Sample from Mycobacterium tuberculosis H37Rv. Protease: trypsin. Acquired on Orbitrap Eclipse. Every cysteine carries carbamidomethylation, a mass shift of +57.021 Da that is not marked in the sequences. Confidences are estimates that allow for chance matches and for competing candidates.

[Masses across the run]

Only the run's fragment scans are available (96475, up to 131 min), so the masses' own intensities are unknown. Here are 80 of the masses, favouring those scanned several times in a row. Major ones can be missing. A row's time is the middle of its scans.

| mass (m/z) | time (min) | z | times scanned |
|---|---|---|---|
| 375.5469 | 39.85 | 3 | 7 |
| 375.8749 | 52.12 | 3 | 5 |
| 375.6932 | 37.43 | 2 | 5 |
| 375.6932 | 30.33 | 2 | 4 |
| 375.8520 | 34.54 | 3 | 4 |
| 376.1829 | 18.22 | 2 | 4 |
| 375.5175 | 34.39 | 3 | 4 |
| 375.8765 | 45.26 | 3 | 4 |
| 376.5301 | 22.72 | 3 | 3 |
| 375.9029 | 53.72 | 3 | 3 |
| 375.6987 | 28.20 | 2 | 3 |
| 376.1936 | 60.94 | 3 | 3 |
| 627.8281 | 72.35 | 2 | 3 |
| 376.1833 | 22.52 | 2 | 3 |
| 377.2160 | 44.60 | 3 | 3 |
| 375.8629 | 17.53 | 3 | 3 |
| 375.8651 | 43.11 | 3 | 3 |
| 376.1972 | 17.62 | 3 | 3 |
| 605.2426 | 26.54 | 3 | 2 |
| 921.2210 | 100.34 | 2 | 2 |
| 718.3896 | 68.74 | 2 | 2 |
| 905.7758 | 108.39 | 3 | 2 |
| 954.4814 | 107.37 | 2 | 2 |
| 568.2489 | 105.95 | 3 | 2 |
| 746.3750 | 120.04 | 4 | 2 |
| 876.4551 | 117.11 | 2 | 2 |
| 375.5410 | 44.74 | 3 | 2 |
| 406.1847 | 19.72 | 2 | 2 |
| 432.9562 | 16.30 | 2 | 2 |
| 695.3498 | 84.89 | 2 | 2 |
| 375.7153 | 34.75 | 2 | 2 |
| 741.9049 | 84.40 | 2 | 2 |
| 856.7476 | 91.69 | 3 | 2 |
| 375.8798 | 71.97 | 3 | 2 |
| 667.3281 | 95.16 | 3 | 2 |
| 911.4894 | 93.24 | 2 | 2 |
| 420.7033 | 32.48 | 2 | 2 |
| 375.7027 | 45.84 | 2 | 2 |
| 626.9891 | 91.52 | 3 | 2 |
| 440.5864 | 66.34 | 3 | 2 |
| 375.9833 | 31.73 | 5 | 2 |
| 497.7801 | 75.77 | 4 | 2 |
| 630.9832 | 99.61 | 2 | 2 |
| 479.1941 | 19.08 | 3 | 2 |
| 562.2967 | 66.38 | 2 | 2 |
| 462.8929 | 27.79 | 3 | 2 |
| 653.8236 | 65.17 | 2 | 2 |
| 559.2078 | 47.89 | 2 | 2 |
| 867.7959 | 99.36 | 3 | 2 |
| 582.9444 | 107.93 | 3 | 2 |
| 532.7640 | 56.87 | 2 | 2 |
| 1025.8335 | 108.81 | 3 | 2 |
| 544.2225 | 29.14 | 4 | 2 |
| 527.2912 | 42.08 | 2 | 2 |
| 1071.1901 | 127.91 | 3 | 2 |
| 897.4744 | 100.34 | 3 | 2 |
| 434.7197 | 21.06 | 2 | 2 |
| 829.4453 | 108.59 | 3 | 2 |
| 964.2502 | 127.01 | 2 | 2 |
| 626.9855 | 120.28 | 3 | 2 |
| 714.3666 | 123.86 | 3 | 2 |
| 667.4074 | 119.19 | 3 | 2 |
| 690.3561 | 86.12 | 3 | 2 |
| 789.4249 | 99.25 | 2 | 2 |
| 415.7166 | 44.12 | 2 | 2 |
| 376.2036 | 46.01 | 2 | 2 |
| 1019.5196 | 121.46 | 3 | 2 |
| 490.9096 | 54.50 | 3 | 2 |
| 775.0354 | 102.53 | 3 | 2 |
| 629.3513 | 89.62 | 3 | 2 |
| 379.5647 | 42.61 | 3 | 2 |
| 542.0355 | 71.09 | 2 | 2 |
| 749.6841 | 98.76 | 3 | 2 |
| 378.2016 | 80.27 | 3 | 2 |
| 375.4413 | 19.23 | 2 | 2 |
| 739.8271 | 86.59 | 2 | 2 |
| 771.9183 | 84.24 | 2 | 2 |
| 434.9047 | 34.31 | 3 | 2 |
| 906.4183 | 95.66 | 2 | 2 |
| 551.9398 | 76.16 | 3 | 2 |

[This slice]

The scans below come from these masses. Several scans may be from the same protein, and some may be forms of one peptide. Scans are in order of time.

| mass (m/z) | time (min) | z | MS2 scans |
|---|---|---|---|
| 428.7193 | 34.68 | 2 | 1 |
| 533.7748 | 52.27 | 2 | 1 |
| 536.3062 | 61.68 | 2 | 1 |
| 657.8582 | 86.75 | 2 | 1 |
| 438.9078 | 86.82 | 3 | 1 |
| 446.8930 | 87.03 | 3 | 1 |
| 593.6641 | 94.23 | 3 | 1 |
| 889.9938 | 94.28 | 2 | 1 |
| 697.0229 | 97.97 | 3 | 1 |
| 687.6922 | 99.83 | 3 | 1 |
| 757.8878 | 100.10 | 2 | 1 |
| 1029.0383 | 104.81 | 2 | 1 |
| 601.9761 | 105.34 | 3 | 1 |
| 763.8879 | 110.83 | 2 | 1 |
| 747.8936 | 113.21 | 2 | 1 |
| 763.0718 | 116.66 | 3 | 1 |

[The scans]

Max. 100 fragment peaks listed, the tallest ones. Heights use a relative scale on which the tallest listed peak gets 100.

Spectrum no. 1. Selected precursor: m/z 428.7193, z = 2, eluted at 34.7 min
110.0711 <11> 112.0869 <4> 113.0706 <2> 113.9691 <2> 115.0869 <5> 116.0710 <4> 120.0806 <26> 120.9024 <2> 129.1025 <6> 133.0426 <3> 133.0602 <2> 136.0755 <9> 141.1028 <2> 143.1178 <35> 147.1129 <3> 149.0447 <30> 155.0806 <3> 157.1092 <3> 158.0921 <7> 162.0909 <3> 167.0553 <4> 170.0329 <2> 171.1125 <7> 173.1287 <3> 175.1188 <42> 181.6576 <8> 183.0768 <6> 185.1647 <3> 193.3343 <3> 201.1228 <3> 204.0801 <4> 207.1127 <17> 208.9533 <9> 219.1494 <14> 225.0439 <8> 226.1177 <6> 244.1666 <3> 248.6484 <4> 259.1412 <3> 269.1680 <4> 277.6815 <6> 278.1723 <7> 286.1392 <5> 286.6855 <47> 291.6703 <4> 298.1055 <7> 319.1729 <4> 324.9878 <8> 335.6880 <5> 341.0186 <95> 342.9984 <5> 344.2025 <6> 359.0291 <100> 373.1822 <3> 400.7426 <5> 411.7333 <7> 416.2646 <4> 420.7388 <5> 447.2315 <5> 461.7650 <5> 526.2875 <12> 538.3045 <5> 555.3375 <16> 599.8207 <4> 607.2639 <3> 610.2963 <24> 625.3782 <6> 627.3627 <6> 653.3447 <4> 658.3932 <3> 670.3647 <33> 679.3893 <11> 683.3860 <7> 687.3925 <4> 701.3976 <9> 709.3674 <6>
Candidate: FVYQSGR
Conf.: almost certain, 98%
Source protein: CRISPR system Cms protein Csm2 (csm2, P9WJG1)
Peak assignments: y1 (175.12) | immonium F (120.08) | y5 (610.30) | a2 (219.15) | immonium Y (136.08) | y1-17 (158.09) | y6 (709.37) | y4 (447.23) | immonium R-17 (112.09) | y3 (319.17) | y1-18 (157.11)

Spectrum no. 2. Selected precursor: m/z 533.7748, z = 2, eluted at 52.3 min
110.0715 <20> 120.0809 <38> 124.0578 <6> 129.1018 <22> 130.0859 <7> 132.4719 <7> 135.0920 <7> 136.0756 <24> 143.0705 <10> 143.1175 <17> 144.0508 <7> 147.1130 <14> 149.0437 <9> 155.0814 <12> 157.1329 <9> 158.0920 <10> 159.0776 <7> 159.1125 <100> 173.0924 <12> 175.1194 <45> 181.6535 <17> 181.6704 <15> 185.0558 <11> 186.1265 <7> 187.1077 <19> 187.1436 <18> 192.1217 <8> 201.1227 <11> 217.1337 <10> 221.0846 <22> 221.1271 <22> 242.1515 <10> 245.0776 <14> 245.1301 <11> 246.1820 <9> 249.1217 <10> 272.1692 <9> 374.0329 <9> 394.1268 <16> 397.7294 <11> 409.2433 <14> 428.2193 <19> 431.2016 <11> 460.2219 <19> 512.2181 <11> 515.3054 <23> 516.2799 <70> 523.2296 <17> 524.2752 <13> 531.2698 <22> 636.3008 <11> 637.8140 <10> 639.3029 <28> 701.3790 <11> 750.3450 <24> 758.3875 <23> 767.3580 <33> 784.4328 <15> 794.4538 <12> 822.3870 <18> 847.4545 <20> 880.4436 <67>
Candidate: SVIQDDYVK
Conf.: almost certain, 99%
Source protein: CRISPR system Cms protein Csm2 (csm2, P9WJG1)
Peak assignments: a2 (159.11) | y7 (880.44) | y6 (767.36) | y5 (639.30) | immonium Y (136.08) | y1-18 (129.10) | b2 (187.11) | int DDY (394.13) | y3 (409.24) | y1 (147.11) | y4 (524.28) | y2 (246.18) | y1-17 (130.09)

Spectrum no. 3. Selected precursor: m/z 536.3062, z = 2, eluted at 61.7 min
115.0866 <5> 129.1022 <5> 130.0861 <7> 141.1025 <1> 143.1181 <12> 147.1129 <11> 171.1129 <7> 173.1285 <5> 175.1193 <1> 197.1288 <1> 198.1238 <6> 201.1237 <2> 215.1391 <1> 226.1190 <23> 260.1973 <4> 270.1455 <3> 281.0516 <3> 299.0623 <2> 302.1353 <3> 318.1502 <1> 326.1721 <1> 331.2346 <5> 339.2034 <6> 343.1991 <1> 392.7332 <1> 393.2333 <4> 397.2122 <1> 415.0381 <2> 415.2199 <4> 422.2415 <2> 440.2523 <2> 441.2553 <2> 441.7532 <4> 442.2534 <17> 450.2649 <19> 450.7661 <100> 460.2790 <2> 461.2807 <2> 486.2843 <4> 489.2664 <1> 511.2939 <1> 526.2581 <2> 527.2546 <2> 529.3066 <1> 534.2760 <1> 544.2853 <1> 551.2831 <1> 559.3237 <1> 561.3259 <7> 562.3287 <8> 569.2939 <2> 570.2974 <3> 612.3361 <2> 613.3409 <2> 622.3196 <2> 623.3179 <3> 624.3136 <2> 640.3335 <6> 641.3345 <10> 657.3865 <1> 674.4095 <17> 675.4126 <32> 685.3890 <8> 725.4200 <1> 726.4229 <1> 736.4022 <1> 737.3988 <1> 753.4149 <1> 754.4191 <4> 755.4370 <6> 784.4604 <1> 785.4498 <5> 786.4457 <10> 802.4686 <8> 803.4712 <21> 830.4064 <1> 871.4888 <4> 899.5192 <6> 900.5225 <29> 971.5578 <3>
Candidate: SISVPVGEGVK
Conf.: highly likely, 90%
Source protein: ATP synthase subunit beta (atpD, P9WPU5)
Peak assignments: y1 (147.11) | y7 (685.39) | y1-17 (130.09) | a2 (173.13) | y1-18 (129.10) | y4-17 (415.22) | y9 (871.49) | b3-18 (270.15) | b2 (201.12) | y7^2 (343.20) | y8 (784.46) | y5 (489.27) | y8^2 (392.73)
Probable co-eluting peptide: VAPQLTEAIK, 2+, precursor 535.32. Ions: b2 (171.11) | y2 (260.20) | y3 (331.23) | y4 (460.28) | y5 (561.33) | y6 (674.41) | y7 (802.47) | y8 (899.52)

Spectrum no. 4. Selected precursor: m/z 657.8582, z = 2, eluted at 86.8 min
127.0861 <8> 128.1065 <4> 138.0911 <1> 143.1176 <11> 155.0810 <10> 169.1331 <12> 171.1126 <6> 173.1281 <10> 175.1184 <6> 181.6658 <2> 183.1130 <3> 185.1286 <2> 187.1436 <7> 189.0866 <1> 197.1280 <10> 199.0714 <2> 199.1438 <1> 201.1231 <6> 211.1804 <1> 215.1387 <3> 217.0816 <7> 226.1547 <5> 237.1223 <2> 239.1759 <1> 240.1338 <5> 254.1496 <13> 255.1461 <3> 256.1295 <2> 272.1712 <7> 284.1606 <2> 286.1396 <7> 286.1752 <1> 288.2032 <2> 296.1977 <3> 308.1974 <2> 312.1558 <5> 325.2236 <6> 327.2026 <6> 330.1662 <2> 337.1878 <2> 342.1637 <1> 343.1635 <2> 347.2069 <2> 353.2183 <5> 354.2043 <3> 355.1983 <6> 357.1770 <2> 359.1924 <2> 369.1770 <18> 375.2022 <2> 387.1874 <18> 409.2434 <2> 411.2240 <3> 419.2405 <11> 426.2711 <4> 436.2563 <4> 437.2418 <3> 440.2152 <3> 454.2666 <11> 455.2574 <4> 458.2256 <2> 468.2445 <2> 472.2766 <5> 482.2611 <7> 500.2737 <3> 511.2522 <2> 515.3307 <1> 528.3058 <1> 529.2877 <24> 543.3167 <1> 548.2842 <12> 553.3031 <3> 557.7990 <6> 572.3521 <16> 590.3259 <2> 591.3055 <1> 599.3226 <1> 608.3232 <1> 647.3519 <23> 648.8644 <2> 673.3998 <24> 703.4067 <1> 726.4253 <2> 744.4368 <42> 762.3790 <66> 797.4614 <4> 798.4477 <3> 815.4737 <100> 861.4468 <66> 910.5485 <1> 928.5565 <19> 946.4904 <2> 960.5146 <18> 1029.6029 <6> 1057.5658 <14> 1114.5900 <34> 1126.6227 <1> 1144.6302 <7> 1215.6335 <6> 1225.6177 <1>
Candidate: VTGPVVDVEFPR
Conf.: almost certain, 99%
Source protein: ATP synthase subunit beta (atpD, P9WPU5)
Peak assignments: y7 (861.45) | y6 (762.38) | y10 (1114.59) | y9^2 (529.29) | y5 (647.35) | y8 (960.51) | y9 (1057.57) | int GPV (254.15) | int PV-28 (169.13) | y4 (548.28) | y3 (419.24) | b5 (454.27) | int GP (155.08) | a2 (173.13) | int PV (197.13) | int GP-28 (127.09) | y2 (272.17) | b2 (201.12) | y1 (175.12) | y11 (1215.63) | y10^2 (557.80) | a4 (327.20) | b4 (355.20) | b3-18 (240.13) | int GPVV (353.22) | b5-18 (436.26) | a5 (426.27) | y2-17 (255.15) | b2-18 (183.11) | int PVV (296.20) | int PVVD (411.22) | b4-18 (337.19) | int TGP (256.13) | int VV (199.14) | y11^2 (608.32) | y11-18^2 (599.32)
Probable co-eluting peptide: GLDTIAATGNILR, 2+, precursor 657.87. Ions: b2 (171.11) | b3 (286.14) | y2 (288.20) | b4 (387.19) | b5 (500.27) | y4 (515.33) | y5 (572.35) | y6 (673.40) | y7 (744.44) | y8 (815.47) | y9 (928.56) | y10 (1029.60) | y11 (1144.63)

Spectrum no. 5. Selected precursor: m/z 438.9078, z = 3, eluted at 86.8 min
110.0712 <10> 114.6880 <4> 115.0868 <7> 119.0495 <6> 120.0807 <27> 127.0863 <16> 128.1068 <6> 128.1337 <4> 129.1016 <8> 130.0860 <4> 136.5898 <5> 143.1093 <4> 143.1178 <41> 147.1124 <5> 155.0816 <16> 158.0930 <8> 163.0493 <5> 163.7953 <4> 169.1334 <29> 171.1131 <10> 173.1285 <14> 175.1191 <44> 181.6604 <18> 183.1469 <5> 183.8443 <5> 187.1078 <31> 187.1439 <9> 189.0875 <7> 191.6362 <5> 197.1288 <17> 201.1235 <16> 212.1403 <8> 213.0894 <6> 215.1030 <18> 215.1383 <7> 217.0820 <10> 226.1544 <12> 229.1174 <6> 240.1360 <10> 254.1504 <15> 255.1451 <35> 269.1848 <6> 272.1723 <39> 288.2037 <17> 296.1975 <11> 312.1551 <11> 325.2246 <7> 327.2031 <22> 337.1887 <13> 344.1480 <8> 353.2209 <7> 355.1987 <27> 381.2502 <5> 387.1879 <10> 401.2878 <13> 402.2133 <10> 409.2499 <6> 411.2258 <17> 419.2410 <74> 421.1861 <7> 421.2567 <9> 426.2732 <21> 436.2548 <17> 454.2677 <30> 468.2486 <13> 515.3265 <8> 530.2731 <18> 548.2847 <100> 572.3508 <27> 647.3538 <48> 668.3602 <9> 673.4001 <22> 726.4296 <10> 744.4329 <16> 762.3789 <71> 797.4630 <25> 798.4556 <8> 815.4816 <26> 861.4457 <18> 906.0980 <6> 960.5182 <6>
The same neutral mass as scan 4, at another charge and at about the same time. The peaks in common include that scan's y1, y2, y3, y4, y5, y6, y7 and y8.
Candidate: VTGPVVDVEFPR
Conf.: almost certain, 99%
Source protein: ATP synthase subunit beta (atpD, P9WPU5)
Peak assignments: y4 (548.28) | y3 (419.24) | y6 (762.38) | y5 (647.35) | y1 (175.12) | y2 (272.17) | y2-17 (255.15) | int VD-28 (187.11) | b5 (454.27) | int PV-28 (169.13) | b4 (355.20) | immonium F (120.08) | a4 (327.20) | a5 (426.27) | int VD (215.10) | y4-18 (530.27) | y7 (861.45) | int PV (197.13) | b5-18 (436.25) | int PVVD (411.23) | b2 (201.12) | int GP-28 (127.09) | int GP (155.08) | int GPV (254.15) | a2 (173.13) | b4-18 (337.19) | int PVV (296.20) | b3-18 (240.14) | y3-17 (402.21) | b7 (668.36) | int DVE (344.15) | y1-17 (158.09) | int GPVV (353.22) | int VE (229.12) | y8 (960.52) | y2^2 (136.59)
Probable co-eluting peptide: GLDTIAATGNILR, 3+, precursor 438.92. Ions: b2 (171.11) | y2 (288.20) | b4 (387.19) | y3 (401.29) | y5 (572.35) | y6 (673.40) | y7 (744.43)

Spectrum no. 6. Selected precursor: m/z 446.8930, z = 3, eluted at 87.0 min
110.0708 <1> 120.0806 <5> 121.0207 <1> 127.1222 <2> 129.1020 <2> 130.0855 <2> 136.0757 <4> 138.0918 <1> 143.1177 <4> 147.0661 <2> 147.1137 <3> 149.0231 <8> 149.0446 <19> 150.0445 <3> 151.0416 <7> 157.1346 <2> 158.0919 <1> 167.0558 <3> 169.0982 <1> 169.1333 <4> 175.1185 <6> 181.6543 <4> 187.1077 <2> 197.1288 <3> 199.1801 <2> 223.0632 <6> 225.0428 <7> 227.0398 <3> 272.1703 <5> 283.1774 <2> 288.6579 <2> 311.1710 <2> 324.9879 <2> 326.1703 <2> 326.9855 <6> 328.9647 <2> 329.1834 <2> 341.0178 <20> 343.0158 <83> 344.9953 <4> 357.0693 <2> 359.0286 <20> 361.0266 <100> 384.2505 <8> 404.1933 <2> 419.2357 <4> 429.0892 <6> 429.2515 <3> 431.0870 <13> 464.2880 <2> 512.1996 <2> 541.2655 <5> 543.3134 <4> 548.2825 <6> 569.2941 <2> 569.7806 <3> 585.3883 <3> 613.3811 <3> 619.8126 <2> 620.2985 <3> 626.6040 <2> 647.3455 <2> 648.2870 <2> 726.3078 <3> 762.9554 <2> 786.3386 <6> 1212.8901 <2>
Candidate: VTGPVVDVEFPR with an aluminium ion in place of three protons (+23.958 Da) (unlocalised)
Conf.: about even, 40%
Source protein: ATP synthase subunit beta (atpD, P9WPU5), if the peptide is right
Peak assignments: y4 (548.28) | y6 (786.34) | y1 (175.12) | immonium F (120.08) | y2 (272.17) | y9^2 (541.27) | y3 (419.24) | y10^2 (569.78) | y11^2 (620.30) | y5 (647.35) | y1-17 (158.09)

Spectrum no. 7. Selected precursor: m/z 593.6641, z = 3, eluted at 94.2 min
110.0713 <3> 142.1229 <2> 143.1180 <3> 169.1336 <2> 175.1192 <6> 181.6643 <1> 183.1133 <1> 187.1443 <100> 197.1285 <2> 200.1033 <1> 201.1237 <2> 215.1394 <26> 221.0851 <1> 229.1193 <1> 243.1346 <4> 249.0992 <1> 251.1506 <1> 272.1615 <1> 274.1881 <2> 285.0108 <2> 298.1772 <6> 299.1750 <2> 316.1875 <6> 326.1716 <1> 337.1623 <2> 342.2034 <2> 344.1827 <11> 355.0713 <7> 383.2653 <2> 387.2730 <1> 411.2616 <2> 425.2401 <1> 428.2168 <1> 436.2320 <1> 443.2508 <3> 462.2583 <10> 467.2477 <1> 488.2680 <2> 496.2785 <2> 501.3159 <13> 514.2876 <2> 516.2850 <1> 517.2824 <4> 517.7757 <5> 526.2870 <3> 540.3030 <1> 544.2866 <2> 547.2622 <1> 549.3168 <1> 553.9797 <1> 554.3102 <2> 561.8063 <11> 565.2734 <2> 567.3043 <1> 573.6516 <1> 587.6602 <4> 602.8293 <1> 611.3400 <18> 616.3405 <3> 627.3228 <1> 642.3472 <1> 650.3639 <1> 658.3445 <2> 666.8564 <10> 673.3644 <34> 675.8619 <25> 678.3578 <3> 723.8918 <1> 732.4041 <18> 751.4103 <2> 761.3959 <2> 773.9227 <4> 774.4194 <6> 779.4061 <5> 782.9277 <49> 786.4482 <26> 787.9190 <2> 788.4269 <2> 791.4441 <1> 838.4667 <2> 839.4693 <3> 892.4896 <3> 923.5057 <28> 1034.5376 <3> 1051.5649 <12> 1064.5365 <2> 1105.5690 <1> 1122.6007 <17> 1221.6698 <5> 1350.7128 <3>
Candidate: TLTLEVAQHLGDNLVR
Conf.: almost certain, 99%
Source protein: ATP synthase subunit beta (atpD, P9WPU5)
Peak assignments: a2 (187.14) | y14^2 (782.93) | y6 (673.36) | y8 (923.51) | b2 (215.14) | y7 (786.45) | y12^2 (675.86) | y13^2 (732.40) | y11^2 (611.34) | y10 (1122.60) | y4 (501.32) | y9 (1051.56) | y10^2 (561.81) | int TLE (344.18) | y8^2 (462.26) | y12-18^2 (666.86) | b3 (316.19) | y14-17^2 (774.42) | y1 (175.12) | b3-18 (298.18) | y11 (1221.67) | y9-17^2 (517.78) | int LE (243.13) | y9-18^2 (517.28) | precursor-18^3 (587.66) | y14-18^2 (773.92) | y9-17 (1034.54) | y12 (1350.71) | y5 (616.34) | int TLEV (443.25) | immonium H (110.07) | y9^2 (526.29) | y15^2 (839.47) | int LEV (342.20) | int AQH (337.16) | b4-18 (411.26) | b2-18 (197.13) | int EV-28 (201.12) | y2 (274.19) | b8-18 (838.47) | b9-18^2 (488.27) | int TLE-18 (326.17) | int EV (229.12) | y11-17^2 (602.83) | y13-17^2 (723.89) | y10-17 (1105.57) | int VAQH (436.23) | int AQ (200.10) | y3 (387.27) | int EVAQ (428.22) | b5-18 (540.30) | int HL (251.15)

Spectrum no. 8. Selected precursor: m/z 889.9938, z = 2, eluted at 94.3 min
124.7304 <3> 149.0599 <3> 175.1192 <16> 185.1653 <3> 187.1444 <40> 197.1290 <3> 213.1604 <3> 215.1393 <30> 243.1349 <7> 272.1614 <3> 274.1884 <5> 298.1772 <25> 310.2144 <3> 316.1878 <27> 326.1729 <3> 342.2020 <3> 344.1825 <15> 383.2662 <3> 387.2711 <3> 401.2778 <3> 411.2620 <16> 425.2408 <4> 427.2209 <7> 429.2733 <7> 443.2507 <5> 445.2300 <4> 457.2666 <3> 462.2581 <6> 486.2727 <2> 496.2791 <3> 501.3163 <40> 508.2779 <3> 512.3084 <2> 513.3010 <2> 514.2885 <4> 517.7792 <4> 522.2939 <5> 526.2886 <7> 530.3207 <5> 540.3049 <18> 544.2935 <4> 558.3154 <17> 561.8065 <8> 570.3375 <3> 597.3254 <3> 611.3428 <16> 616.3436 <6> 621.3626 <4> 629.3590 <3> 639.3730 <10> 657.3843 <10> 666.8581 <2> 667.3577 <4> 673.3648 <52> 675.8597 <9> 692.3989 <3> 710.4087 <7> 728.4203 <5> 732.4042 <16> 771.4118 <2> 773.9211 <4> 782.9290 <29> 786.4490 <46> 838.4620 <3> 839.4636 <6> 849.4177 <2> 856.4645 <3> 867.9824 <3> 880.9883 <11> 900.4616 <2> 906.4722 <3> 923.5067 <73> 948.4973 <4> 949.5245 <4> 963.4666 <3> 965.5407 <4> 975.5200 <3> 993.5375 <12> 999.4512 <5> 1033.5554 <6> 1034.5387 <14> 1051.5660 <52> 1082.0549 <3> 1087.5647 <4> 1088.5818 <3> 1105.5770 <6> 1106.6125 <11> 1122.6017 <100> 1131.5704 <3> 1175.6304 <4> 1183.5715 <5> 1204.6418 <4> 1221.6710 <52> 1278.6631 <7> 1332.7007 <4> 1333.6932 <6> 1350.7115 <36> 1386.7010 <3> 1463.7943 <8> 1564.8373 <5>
The same neutral mass as scan 7, in a different charge state and at about the same time. Recurring here: scan 7's y10^2, y11, y11^2, y12, y12^2, y13^2, y14^2 and y15^2.
Candidate: TLTLEVAQHLGDNLVR
Conf.: almost certain, 99%
Source protein: ATP synthase subunit beta (atpD, P9WPU5)
Peak assignments: y10 (1122.60) | y8 (923.51) | y11 (1221.67) | y6 (673.36) | y9 (1051.57) | y7 (786.45) | a2 (187.14) | y4 (501.32) | y12 (1350.71) | b2 (215.14) | y14^2 (782.93) | b3 (316.19) | b3-18 (298.18) | b5-18 (540.30) | b5 (558.32) | y1 (175.12) | b4-18 (411.26) | y13^2 (732.40) | y11^2 (611.34) | int TLE (344.18) | y9-17 (1034.54) | b9 (993.54) | precursor-18^2 (880.99) | b10 (1106.61) | b6-18 (639.37) | b6 (657.38) | y12^2 (675.86) | y10^2 (561.81) | y13 (1463.79) | b7-18 (710.41) | y9^2 (526.29) | int LE (243.13) | b12 (1278.66) | b4 (429.27) | y8^2 (462.26) | y12-17 (1333.69) | y5 (616.34) | y9-18 (1033.56) | y15^2 (839.46) | y10-17 (1105.58) | int TLEV (443.25) | y14 (1564.84) | a5 (530.32) | b7 (728.42) | y2 (274.19) | y9-17^2 (517.78) | y14-18^2 (773.92) | y11-17 (1204.64) | a9 (965.54) | y12-18^2 iso1 (667.36) | y12-18 (1332.70) | int LEV (342.20) | b2-18 (197.13) | y8-17 (906.47) | int TLE-18 (326.17) | b9-18 (975.52) | a4 (401.28) | int LV (213.16) | b8-18 (838.46) | y3 (387.27) | int LV-28 (185.17) | int LTLE (457.27) | y12-18^2 (666.86)

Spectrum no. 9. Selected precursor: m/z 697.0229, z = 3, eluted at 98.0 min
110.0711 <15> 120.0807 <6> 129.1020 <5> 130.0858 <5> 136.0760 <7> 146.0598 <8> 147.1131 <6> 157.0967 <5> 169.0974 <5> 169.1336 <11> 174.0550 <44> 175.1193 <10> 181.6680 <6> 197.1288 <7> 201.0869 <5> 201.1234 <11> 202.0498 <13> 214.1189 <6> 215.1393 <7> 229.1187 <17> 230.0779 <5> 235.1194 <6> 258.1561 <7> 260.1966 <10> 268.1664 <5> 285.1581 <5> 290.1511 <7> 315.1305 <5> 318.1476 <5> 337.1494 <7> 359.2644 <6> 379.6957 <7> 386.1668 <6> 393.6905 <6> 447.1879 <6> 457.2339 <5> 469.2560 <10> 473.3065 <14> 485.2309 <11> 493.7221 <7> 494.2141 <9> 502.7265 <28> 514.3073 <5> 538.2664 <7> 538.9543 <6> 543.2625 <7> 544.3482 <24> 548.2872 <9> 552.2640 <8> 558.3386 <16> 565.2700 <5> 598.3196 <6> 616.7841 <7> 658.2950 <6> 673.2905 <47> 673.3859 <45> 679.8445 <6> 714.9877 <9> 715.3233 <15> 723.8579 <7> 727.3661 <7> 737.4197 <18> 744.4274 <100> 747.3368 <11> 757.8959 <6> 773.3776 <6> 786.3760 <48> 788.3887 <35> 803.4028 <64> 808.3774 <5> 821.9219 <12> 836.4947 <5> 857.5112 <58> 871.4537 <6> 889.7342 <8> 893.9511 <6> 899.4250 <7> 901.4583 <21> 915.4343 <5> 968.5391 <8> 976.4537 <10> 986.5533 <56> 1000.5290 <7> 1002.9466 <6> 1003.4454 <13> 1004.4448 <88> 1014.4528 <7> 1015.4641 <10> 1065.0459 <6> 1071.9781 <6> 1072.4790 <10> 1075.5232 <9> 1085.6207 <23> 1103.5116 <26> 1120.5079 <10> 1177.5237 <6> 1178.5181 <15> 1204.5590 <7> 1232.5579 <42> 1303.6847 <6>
Candidate: TREGNDLW[Dioxidation]VELAEANVLK
Conf.: highly likely, 90%
Source protein: ATP synthase subunit beta (atpD, P9WPU5)
Peak assignments: y7 (744.43) | b8 (1004.44) | y8 (857.51) | y9 (986.55) | b7 (786.38) | b6 (673.29) | y6 (673.39) | b10 (1232.56) | b8^2 (502.73) | b9 (1103.51) | y5 (544.35) | y10 (1085.62) | int DL (229.12) | y4 (473.31) | int DL-28 (201.12) | a8 (976.45) | y2 (260.20) | b8-17^2 (494.21) | a9 (1075.52) | b9^2 (552.26) | y9-18 (968.54) | b10^2 (616.78) | a10 (1204.56) | b8-18^2 (493.72) | b6^2 (337.15) | b2 (258.16) | int W[Dioxidation]V-28 (290.15) | y13-17^2 (757.90) | int NV (214.12) | y3 (359.26) | y11 (1303.68) | int DLW[Dioxidation] (447.19) | b7^2 (393.69) | int AEAN (386.17) | y1 (147.11) | b16^2 (915.43) | int W[Dioxidation]V (318.15) | int EAN (315.13) | y1-18 (129.10) | int AE (201.09) | int ND (230.08) | int ANV (285.16) | y1-17 (130.09)

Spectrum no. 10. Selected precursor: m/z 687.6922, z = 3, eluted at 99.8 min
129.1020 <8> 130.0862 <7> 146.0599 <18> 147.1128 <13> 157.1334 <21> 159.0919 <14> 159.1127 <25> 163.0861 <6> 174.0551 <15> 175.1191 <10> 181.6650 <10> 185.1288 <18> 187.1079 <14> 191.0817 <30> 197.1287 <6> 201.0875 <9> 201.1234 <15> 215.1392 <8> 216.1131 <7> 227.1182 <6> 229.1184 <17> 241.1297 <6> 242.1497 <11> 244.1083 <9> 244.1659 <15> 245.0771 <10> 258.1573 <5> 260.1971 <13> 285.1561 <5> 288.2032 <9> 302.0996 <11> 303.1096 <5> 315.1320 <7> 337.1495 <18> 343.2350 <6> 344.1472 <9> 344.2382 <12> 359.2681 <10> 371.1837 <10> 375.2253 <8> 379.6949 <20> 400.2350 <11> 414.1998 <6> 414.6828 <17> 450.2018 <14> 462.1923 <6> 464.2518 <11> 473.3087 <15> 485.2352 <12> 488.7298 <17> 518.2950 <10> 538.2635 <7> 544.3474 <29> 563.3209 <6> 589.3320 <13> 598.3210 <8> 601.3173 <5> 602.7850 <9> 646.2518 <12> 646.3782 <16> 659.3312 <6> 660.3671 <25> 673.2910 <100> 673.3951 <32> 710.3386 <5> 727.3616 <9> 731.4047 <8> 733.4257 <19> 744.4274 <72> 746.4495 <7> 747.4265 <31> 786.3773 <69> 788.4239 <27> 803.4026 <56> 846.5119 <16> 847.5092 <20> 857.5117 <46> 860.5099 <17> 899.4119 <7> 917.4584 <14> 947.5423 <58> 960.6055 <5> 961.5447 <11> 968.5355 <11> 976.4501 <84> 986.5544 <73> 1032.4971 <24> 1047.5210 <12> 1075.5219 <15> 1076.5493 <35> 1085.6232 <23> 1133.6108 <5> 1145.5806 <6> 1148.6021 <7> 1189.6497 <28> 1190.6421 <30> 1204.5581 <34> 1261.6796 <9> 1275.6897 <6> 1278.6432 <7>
Against scan 9, this peptide measures about 27.99 Da lighter. Recurring here: that scan's y3, y4, y5, y6, y7, y8, y9 and y10. Moved by the same mass, divided by the ion's charge: that scan's b8 to 976.45, b8^2 to 488.73, b9 to 1075.52, b9^2 to 538.26, b10 to 1204.56.
Candidate: TREGNDLW[Trp->Kynurenin]VELAEANVLK
Conf.: highly likely, 90%
Source protein: ATP synthase subunit beta (atpD, P9WPU5)
Peak assignments: b6 (673.29) | b8 (976.45) | y9 (986.55) | y7 (744.43) | b7 (786.38) | y8 (857.51) | b10 (1204.56) | y6 (673.40) | y5 (544.35) | y10 (1085.62) | int LA-28 (157.13) | int LA (185.13) | b6^2 (337.15) | b8^2 (488.73) | int DL (229.12) | b9 (1075.52) | int DL-28 (201.12) | y4 (473.31) | immonium W (159.09) | y1 (147.11) | y2 (260.20) | a9 (1047.52) | y9-18 (968.54) | y3 (359.27) | b10^2 (602.79) | int AE (201.09) | y1-18 (129.10) | y1-17 (130.09) | b9^2 (538.26) | int EAN (315.13) | int EANV (414.20) | b2-17 (241.13) | b11^2 (659.33) | y11 (1275.69) | int ANV (285.16) | b2 (258.16)

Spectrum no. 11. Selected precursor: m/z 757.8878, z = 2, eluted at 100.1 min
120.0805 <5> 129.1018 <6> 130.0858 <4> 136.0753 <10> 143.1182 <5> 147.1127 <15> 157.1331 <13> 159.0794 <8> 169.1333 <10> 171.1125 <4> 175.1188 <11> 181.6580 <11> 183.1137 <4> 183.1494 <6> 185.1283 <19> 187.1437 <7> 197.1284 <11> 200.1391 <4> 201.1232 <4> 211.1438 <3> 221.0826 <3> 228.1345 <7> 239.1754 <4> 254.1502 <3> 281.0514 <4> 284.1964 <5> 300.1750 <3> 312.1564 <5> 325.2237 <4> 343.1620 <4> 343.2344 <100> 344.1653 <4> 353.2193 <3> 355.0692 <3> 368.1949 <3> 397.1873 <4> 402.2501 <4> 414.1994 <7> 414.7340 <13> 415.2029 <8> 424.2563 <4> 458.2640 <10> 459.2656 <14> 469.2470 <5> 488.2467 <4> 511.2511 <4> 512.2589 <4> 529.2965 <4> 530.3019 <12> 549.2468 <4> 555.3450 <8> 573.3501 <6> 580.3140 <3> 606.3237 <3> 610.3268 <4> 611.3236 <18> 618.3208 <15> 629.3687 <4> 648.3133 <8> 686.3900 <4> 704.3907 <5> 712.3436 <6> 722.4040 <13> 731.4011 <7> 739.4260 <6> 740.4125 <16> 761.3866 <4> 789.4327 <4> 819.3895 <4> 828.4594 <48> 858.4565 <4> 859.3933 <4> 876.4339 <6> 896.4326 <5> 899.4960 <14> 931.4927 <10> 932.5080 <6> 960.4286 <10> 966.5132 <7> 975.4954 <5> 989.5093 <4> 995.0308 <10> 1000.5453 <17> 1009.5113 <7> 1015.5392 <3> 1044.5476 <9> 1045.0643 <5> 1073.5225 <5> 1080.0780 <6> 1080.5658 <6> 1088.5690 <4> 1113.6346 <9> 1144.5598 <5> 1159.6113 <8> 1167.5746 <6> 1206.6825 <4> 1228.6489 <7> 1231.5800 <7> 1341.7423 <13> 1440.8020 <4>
Candidate: VALSALTM[Oxidation]AEW[Trp->Kynurenin]FR
Conf.: about even, 40%
Source protein: ATP synthase subunit beta (atpD, P9WPU5), if the peptide is right
Peak assignments: y1 (175.12) | y7 (960.43) | b6 (555.35) | y10 (1231.58) | y8-64 (1009.51) | y10-64 (1167.57) | y5 (712.34) | y8 (1073.52) | b3 (284.20) | y7-64 (896.43) | immonium F (120.08) | a2 (143.12) | y9 (1144.56) | y6 (859.39) | b2 (171.11) | y3 (512.26) | b5-18 (424.26) | b4-18 (353.22)

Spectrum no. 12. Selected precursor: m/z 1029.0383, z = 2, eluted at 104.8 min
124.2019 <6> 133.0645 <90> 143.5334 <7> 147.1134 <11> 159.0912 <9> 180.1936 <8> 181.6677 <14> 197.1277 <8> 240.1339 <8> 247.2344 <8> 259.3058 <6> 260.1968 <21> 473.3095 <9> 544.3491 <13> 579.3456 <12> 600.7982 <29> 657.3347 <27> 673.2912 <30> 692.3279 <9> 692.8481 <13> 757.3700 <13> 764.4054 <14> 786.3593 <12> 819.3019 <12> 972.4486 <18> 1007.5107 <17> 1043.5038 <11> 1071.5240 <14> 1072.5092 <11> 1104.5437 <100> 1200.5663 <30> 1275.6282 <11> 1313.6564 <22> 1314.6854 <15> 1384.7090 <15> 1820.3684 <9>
Against scan 10, this peptide measures about 3.99 Da lighter. The peaks in common include scan 10's b6, y1, y2, y4 and y5. Shifted by that mass, divided by the ion's charge: scan 10's b8 to 972.45, b9 to 1071.52, b10 to 1200.57, b11^2 to 657.33.
Candidate: TREGNDLWVELAEANVLK
Conf.: almost certain, 99%
Source protein: ATP synthase subunit beta (atpD, P9WPU5)
Peak assignments: b10 (1200.57) | b6 (673.29) | b11^2 (657.33) | b11 (1313.66) | y2 (260.20) | b8 (972.45) | b9 (1071.52) | y5 (544.35) | b12^2 (692.85) | b13^2 (757.37) | y1 (147.11) | y4 (473.31) | immonium W (159.09)

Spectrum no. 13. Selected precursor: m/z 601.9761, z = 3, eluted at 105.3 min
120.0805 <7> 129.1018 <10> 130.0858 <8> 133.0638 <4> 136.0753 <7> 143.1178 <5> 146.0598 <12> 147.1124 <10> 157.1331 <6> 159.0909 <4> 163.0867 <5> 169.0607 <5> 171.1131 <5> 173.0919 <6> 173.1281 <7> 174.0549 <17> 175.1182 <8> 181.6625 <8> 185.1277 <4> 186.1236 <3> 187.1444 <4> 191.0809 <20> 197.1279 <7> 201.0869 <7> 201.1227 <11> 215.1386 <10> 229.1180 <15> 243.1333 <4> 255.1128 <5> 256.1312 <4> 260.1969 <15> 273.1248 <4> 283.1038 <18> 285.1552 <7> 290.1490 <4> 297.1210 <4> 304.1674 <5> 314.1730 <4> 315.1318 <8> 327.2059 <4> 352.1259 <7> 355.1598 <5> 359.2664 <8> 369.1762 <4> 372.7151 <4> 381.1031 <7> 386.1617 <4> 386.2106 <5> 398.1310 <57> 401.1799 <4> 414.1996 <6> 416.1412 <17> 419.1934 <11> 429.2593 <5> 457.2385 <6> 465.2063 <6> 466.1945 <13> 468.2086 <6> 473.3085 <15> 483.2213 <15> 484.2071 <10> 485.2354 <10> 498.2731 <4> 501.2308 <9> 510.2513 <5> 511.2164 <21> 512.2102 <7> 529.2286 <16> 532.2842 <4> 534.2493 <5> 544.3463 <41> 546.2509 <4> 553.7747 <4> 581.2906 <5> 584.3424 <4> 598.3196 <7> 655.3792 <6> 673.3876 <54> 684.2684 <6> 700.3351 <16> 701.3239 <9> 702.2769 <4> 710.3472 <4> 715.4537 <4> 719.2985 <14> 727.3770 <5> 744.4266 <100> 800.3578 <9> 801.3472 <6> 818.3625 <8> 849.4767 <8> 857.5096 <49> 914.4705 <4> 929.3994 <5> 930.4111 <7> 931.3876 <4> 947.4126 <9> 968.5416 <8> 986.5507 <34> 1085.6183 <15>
Compared with scan 10, this peptide measures about 257.15 Da lighter. Shared peaks include scan 10's y3, y4, y5, y6, y7, y8, y9 and y10. Moved by the same mass: scan 10's b6 to 416.14 (b4 here), b7 to 529.23 (b5 here), b8 to 719.30 (b6 here), b9 to 818.36 (b7 here), b10 to 947.41 (b8 here).
Candidate: EGNDLW[Trp->Kynurenin]VELAEANVLK
Conf.: highly likely, 90%
Source protein: ATP synthase subunit beta (atpD, P9WPU5)
Peak assignments: y7 (744.43) | b4-18 (398.13) | y6 (673.39) | y8 (857.51) | y5 (544.35) | y9 (986.55) | b5-18 (511.22) | b3-18 (283.10) | b4 (416.14) | b5 (529.23) | y2 (260.20) | int DL (229.12) | y10 (1085.62) | y4 (473.31) | b6 (719.30) | int DL-28 (201.12) | int DLW[Trp->Kynurenin] (419.19) | y1 (147.11) | y1-18 (129.10) | int EL-28 (215.14) | b7-18 (800.36) | a5 (501.23) | b8 (947.41) | y3 (359.27) | b7 (818.36) | y9-18 (968.54) | y1-17 (130.09) | int EAN (315.13) | int AE (201.09) | int ANV (285.16) | int EANV (414.20) | b7-17 (801.35) | y6-18 (655.38) | int LA-28 (157.13) | int AE-28 (173.09) | y8^2 (429.26) | int LW[Trp->Kynurenin] (304.17) | b8-18 (929.40) | b2-18 (169.06) | b6-17 (702.28) | int EAN-18 (297.12) | int EL (243.13) | int ELA (314.17) | immonium W (159.09) | y7^2 (372.72) | int LA (185.13) | int W[Trp->Kynurenin]V (290.15)

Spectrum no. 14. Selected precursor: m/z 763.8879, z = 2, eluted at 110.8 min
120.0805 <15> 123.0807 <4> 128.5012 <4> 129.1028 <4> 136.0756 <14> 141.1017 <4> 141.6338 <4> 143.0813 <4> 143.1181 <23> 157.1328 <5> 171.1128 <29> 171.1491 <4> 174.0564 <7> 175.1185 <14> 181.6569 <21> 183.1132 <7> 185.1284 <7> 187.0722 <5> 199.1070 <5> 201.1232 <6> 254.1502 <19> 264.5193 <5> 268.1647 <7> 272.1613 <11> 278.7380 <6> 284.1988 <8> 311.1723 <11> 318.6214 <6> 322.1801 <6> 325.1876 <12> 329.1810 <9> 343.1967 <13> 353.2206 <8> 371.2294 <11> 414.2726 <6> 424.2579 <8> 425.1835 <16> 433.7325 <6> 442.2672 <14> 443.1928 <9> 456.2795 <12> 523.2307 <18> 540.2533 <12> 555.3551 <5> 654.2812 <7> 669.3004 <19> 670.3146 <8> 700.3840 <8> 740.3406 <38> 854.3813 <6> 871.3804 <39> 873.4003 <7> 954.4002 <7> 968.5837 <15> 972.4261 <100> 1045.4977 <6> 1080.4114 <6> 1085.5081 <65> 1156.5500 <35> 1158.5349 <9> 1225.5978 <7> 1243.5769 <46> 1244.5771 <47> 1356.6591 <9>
Candidate: VALSALTMAEW[Dioxidation]FR
Conf.: highly likely, 90%
Source protein: ATP synthase subunit beta (atpD, P9WPU5)
Peak assignments: y7 (972.43) | y8 (1085.51) | y10 iso1 (1244.58) | y10 (1243.58) | y6 (871.38) | y5 (740.34) | y9 (1156.55) | b2 (171.11) | a2 (143.12) | y4 (669.30) | int ALS-18 (254.15) | y3-17 (523.23) | immonium F (120.08) | b5 (442.27) | y1 (175.12) | int ALSA (343.20) | y3 (540.25) | b4 (371.23) | int ALS (272.16) | y11 (1356.66) | b5-18 (424.26) | b3 (284.20) | b4-18 (353.22) | y11-17^2 (670.31) | int AL (185.13) | int LS-18 (183.11) | a5 (414.27) | int LS (201.12) | int AL-28 (157.13) | b6 (555.36)

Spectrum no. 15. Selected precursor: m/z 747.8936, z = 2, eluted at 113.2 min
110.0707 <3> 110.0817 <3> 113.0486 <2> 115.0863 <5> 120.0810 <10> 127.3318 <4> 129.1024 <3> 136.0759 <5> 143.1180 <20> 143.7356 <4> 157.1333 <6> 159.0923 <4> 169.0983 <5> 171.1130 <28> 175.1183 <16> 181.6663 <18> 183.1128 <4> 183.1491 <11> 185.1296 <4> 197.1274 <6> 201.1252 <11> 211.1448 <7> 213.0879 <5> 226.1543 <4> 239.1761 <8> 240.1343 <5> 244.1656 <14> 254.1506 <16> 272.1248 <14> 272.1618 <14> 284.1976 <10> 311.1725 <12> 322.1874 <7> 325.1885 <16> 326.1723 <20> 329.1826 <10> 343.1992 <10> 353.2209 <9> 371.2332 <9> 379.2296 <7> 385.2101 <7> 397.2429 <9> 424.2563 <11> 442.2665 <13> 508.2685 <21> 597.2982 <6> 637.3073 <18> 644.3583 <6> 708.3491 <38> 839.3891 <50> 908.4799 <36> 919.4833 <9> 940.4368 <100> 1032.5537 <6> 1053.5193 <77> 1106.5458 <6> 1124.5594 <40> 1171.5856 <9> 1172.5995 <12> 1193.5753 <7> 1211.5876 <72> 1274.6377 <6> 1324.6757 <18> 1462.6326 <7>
Relative to scan 14, this peptide measures about 31.99 Da lighter. Recurring here: that scan's b2, b3, b4, b5 and y1. Moved by the same mass: scan 14's y3 to 508.27, y4 to 637.31, y5 to 708.35, y6 to 839.39, y7 to 940.44.
Candidate: VALSALTMAEWFR
Conf.: almost certain, 99%
Source protein: ATP synthase subunit beta (atpD, P9WPU5)
Peak assignments: y7 (940.44) | y8 (1053.52) | y10 (1211.59) | y6 (839.39) | y9 (1124.56) | y5 (708.35) | b2 (171.11) | y3 (508.27) | a2 (143.12) | y4 (637.31) | y11 (1324.68) | int ALS-18 (254.15) | y1 (175.12) | int ALS (272.16) | b5 (442.27) | b5-18 (424.26) | int LS (201.13) | b3 (284.20) | immonium F (120.08) | int ALSA (343.20) | b4-18 (353.22) | b4 (371.23) | y10-18 (1193.58) | y2 (322.19) | int AL-28 (157.13) | y9-18 (1106.55) | y10-18^2 (597.30) | int AL (185.13) | immonium W (159.09) | int LS-18 (183.11)

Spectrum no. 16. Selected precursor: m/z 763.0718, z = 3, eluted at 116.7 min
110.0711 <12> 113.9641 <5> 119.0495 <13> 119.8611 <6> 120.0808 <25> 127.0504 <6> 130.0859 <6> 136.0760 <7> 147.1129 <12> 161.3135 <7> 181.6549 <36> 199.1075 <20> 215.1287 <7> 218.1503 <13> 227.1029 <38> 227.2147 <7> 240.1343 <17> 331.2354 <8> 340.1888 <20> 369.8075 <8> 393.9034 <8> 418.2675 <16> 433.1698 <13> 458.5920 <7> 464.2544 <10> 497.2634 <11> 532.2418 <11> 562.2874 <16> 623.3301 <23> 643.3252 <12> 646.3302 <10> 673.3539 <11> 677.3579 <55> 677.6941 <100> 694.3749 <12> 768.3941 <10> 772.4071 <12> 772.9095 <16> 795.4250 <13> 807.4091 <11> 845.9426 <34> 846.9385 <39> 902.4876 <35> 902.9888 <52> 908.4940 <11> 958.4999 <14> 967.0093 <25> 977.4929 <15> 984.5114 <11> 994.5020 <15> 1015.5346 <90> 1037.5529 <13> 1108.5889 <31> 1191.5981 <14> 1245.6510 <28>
Candidate: GSIPELFNALHAEITFESLAK
Conf.: almost certain, 99%
Source protein: ATP synthase subunit beta (atpD, P9WPU5)
Peak assignments: y18^2 (1015.53) | y6-17 (677.36) | y16^2 iso1 (902.99) | int PE (227.10) | y16^2 (902.49) | y15^2 (845.94) | y10 (1108.59) | y11 (1245.65) | immonium F (120.08) | y17^2 (967.01) | y11^2 (623.33) | int PE-28 (199.11) | int IPE (340.19) | b3-18 (240.13) | y14^2 iso1 (772.91) | y4 (418.27) | y17-17^2 (958.50) | y2 (218.15) | y9 (1037.55) | y7 (795.43) | immonium H (110.07) | y6 (694.37) | y14^2 (772.41) | y1 (147.11) | y3 (331.24) | y1-17 (130.09) | b2-18 (127.05)

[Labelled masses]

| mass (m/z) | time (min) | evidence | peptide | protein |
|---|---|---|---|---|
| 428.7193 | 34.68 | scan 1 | FVYQSGR | csm2 |
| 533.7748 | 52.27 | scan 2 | SVIQDDYVK | csm2 |
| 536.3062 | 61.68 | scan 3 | SISVPVGEGVK | atpD |
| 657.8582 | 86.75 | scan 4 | VTGPVVDVEFPR | atpD |
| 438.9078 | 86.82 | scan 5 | VTGPVVDVEFPR | atpD |
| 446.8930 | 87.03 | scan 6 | VTGPVVDVEFPR plus an aluminium ion in place of three protons (+23.958 Da), site not determined (only a guess) | atpD, if the peptide is right |
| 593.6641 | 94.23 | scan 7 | TLTLEVAQHLGDNLVR | atpD |
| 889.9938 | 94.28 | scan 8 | TLTLEVAQHLGDNLVR | atpD |
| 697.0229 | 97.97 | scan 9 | TREGNDLW[Dioxidation]VELAEANVLK | atpD |
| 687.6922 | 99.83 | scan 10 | TREGNDLW[Trp->Kynurenin]VELAEANVLK | atpD |
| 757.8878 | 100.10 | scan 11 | VALSALTM[Oxidation]AEW[Trp->Kynurenin]FR (only a guess) | atpD, if the peptide is right |
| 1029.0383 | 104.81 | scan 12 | TREGNDLWVELAEANVLK | atpD |
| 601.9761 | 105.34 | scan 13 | EGNDLW[Trp->Kynurenin]VELAEANVLK | atpD |
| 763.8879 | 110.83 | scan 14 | VALSALTMAEW[Dioxidation]FR | atpD |
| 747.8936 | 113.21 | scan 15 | VALSALTMAEWFR | atpD |
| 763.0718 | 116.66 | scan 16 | GSIPELFNALHAEITFESLAK | atpD |

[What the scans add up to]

- Scans 1 and 2: 2 peptides of CRISPR system Cms protein Csm2 (csm2, P9WJG1). These scans cover residues 2-10 and 69-75 of its 124 residues.
- Scans 3, 4, 5, 7, 8, 9, 10, 12, 13, 14, 15 and 16: 7 peptides of ATP synthase subunit beta (atpD, P9WPU5). These scans cover residues 26-74, 96-106, 205-222 and 241-253 of its 486 residues. Scans 6 and 11 may belong here too.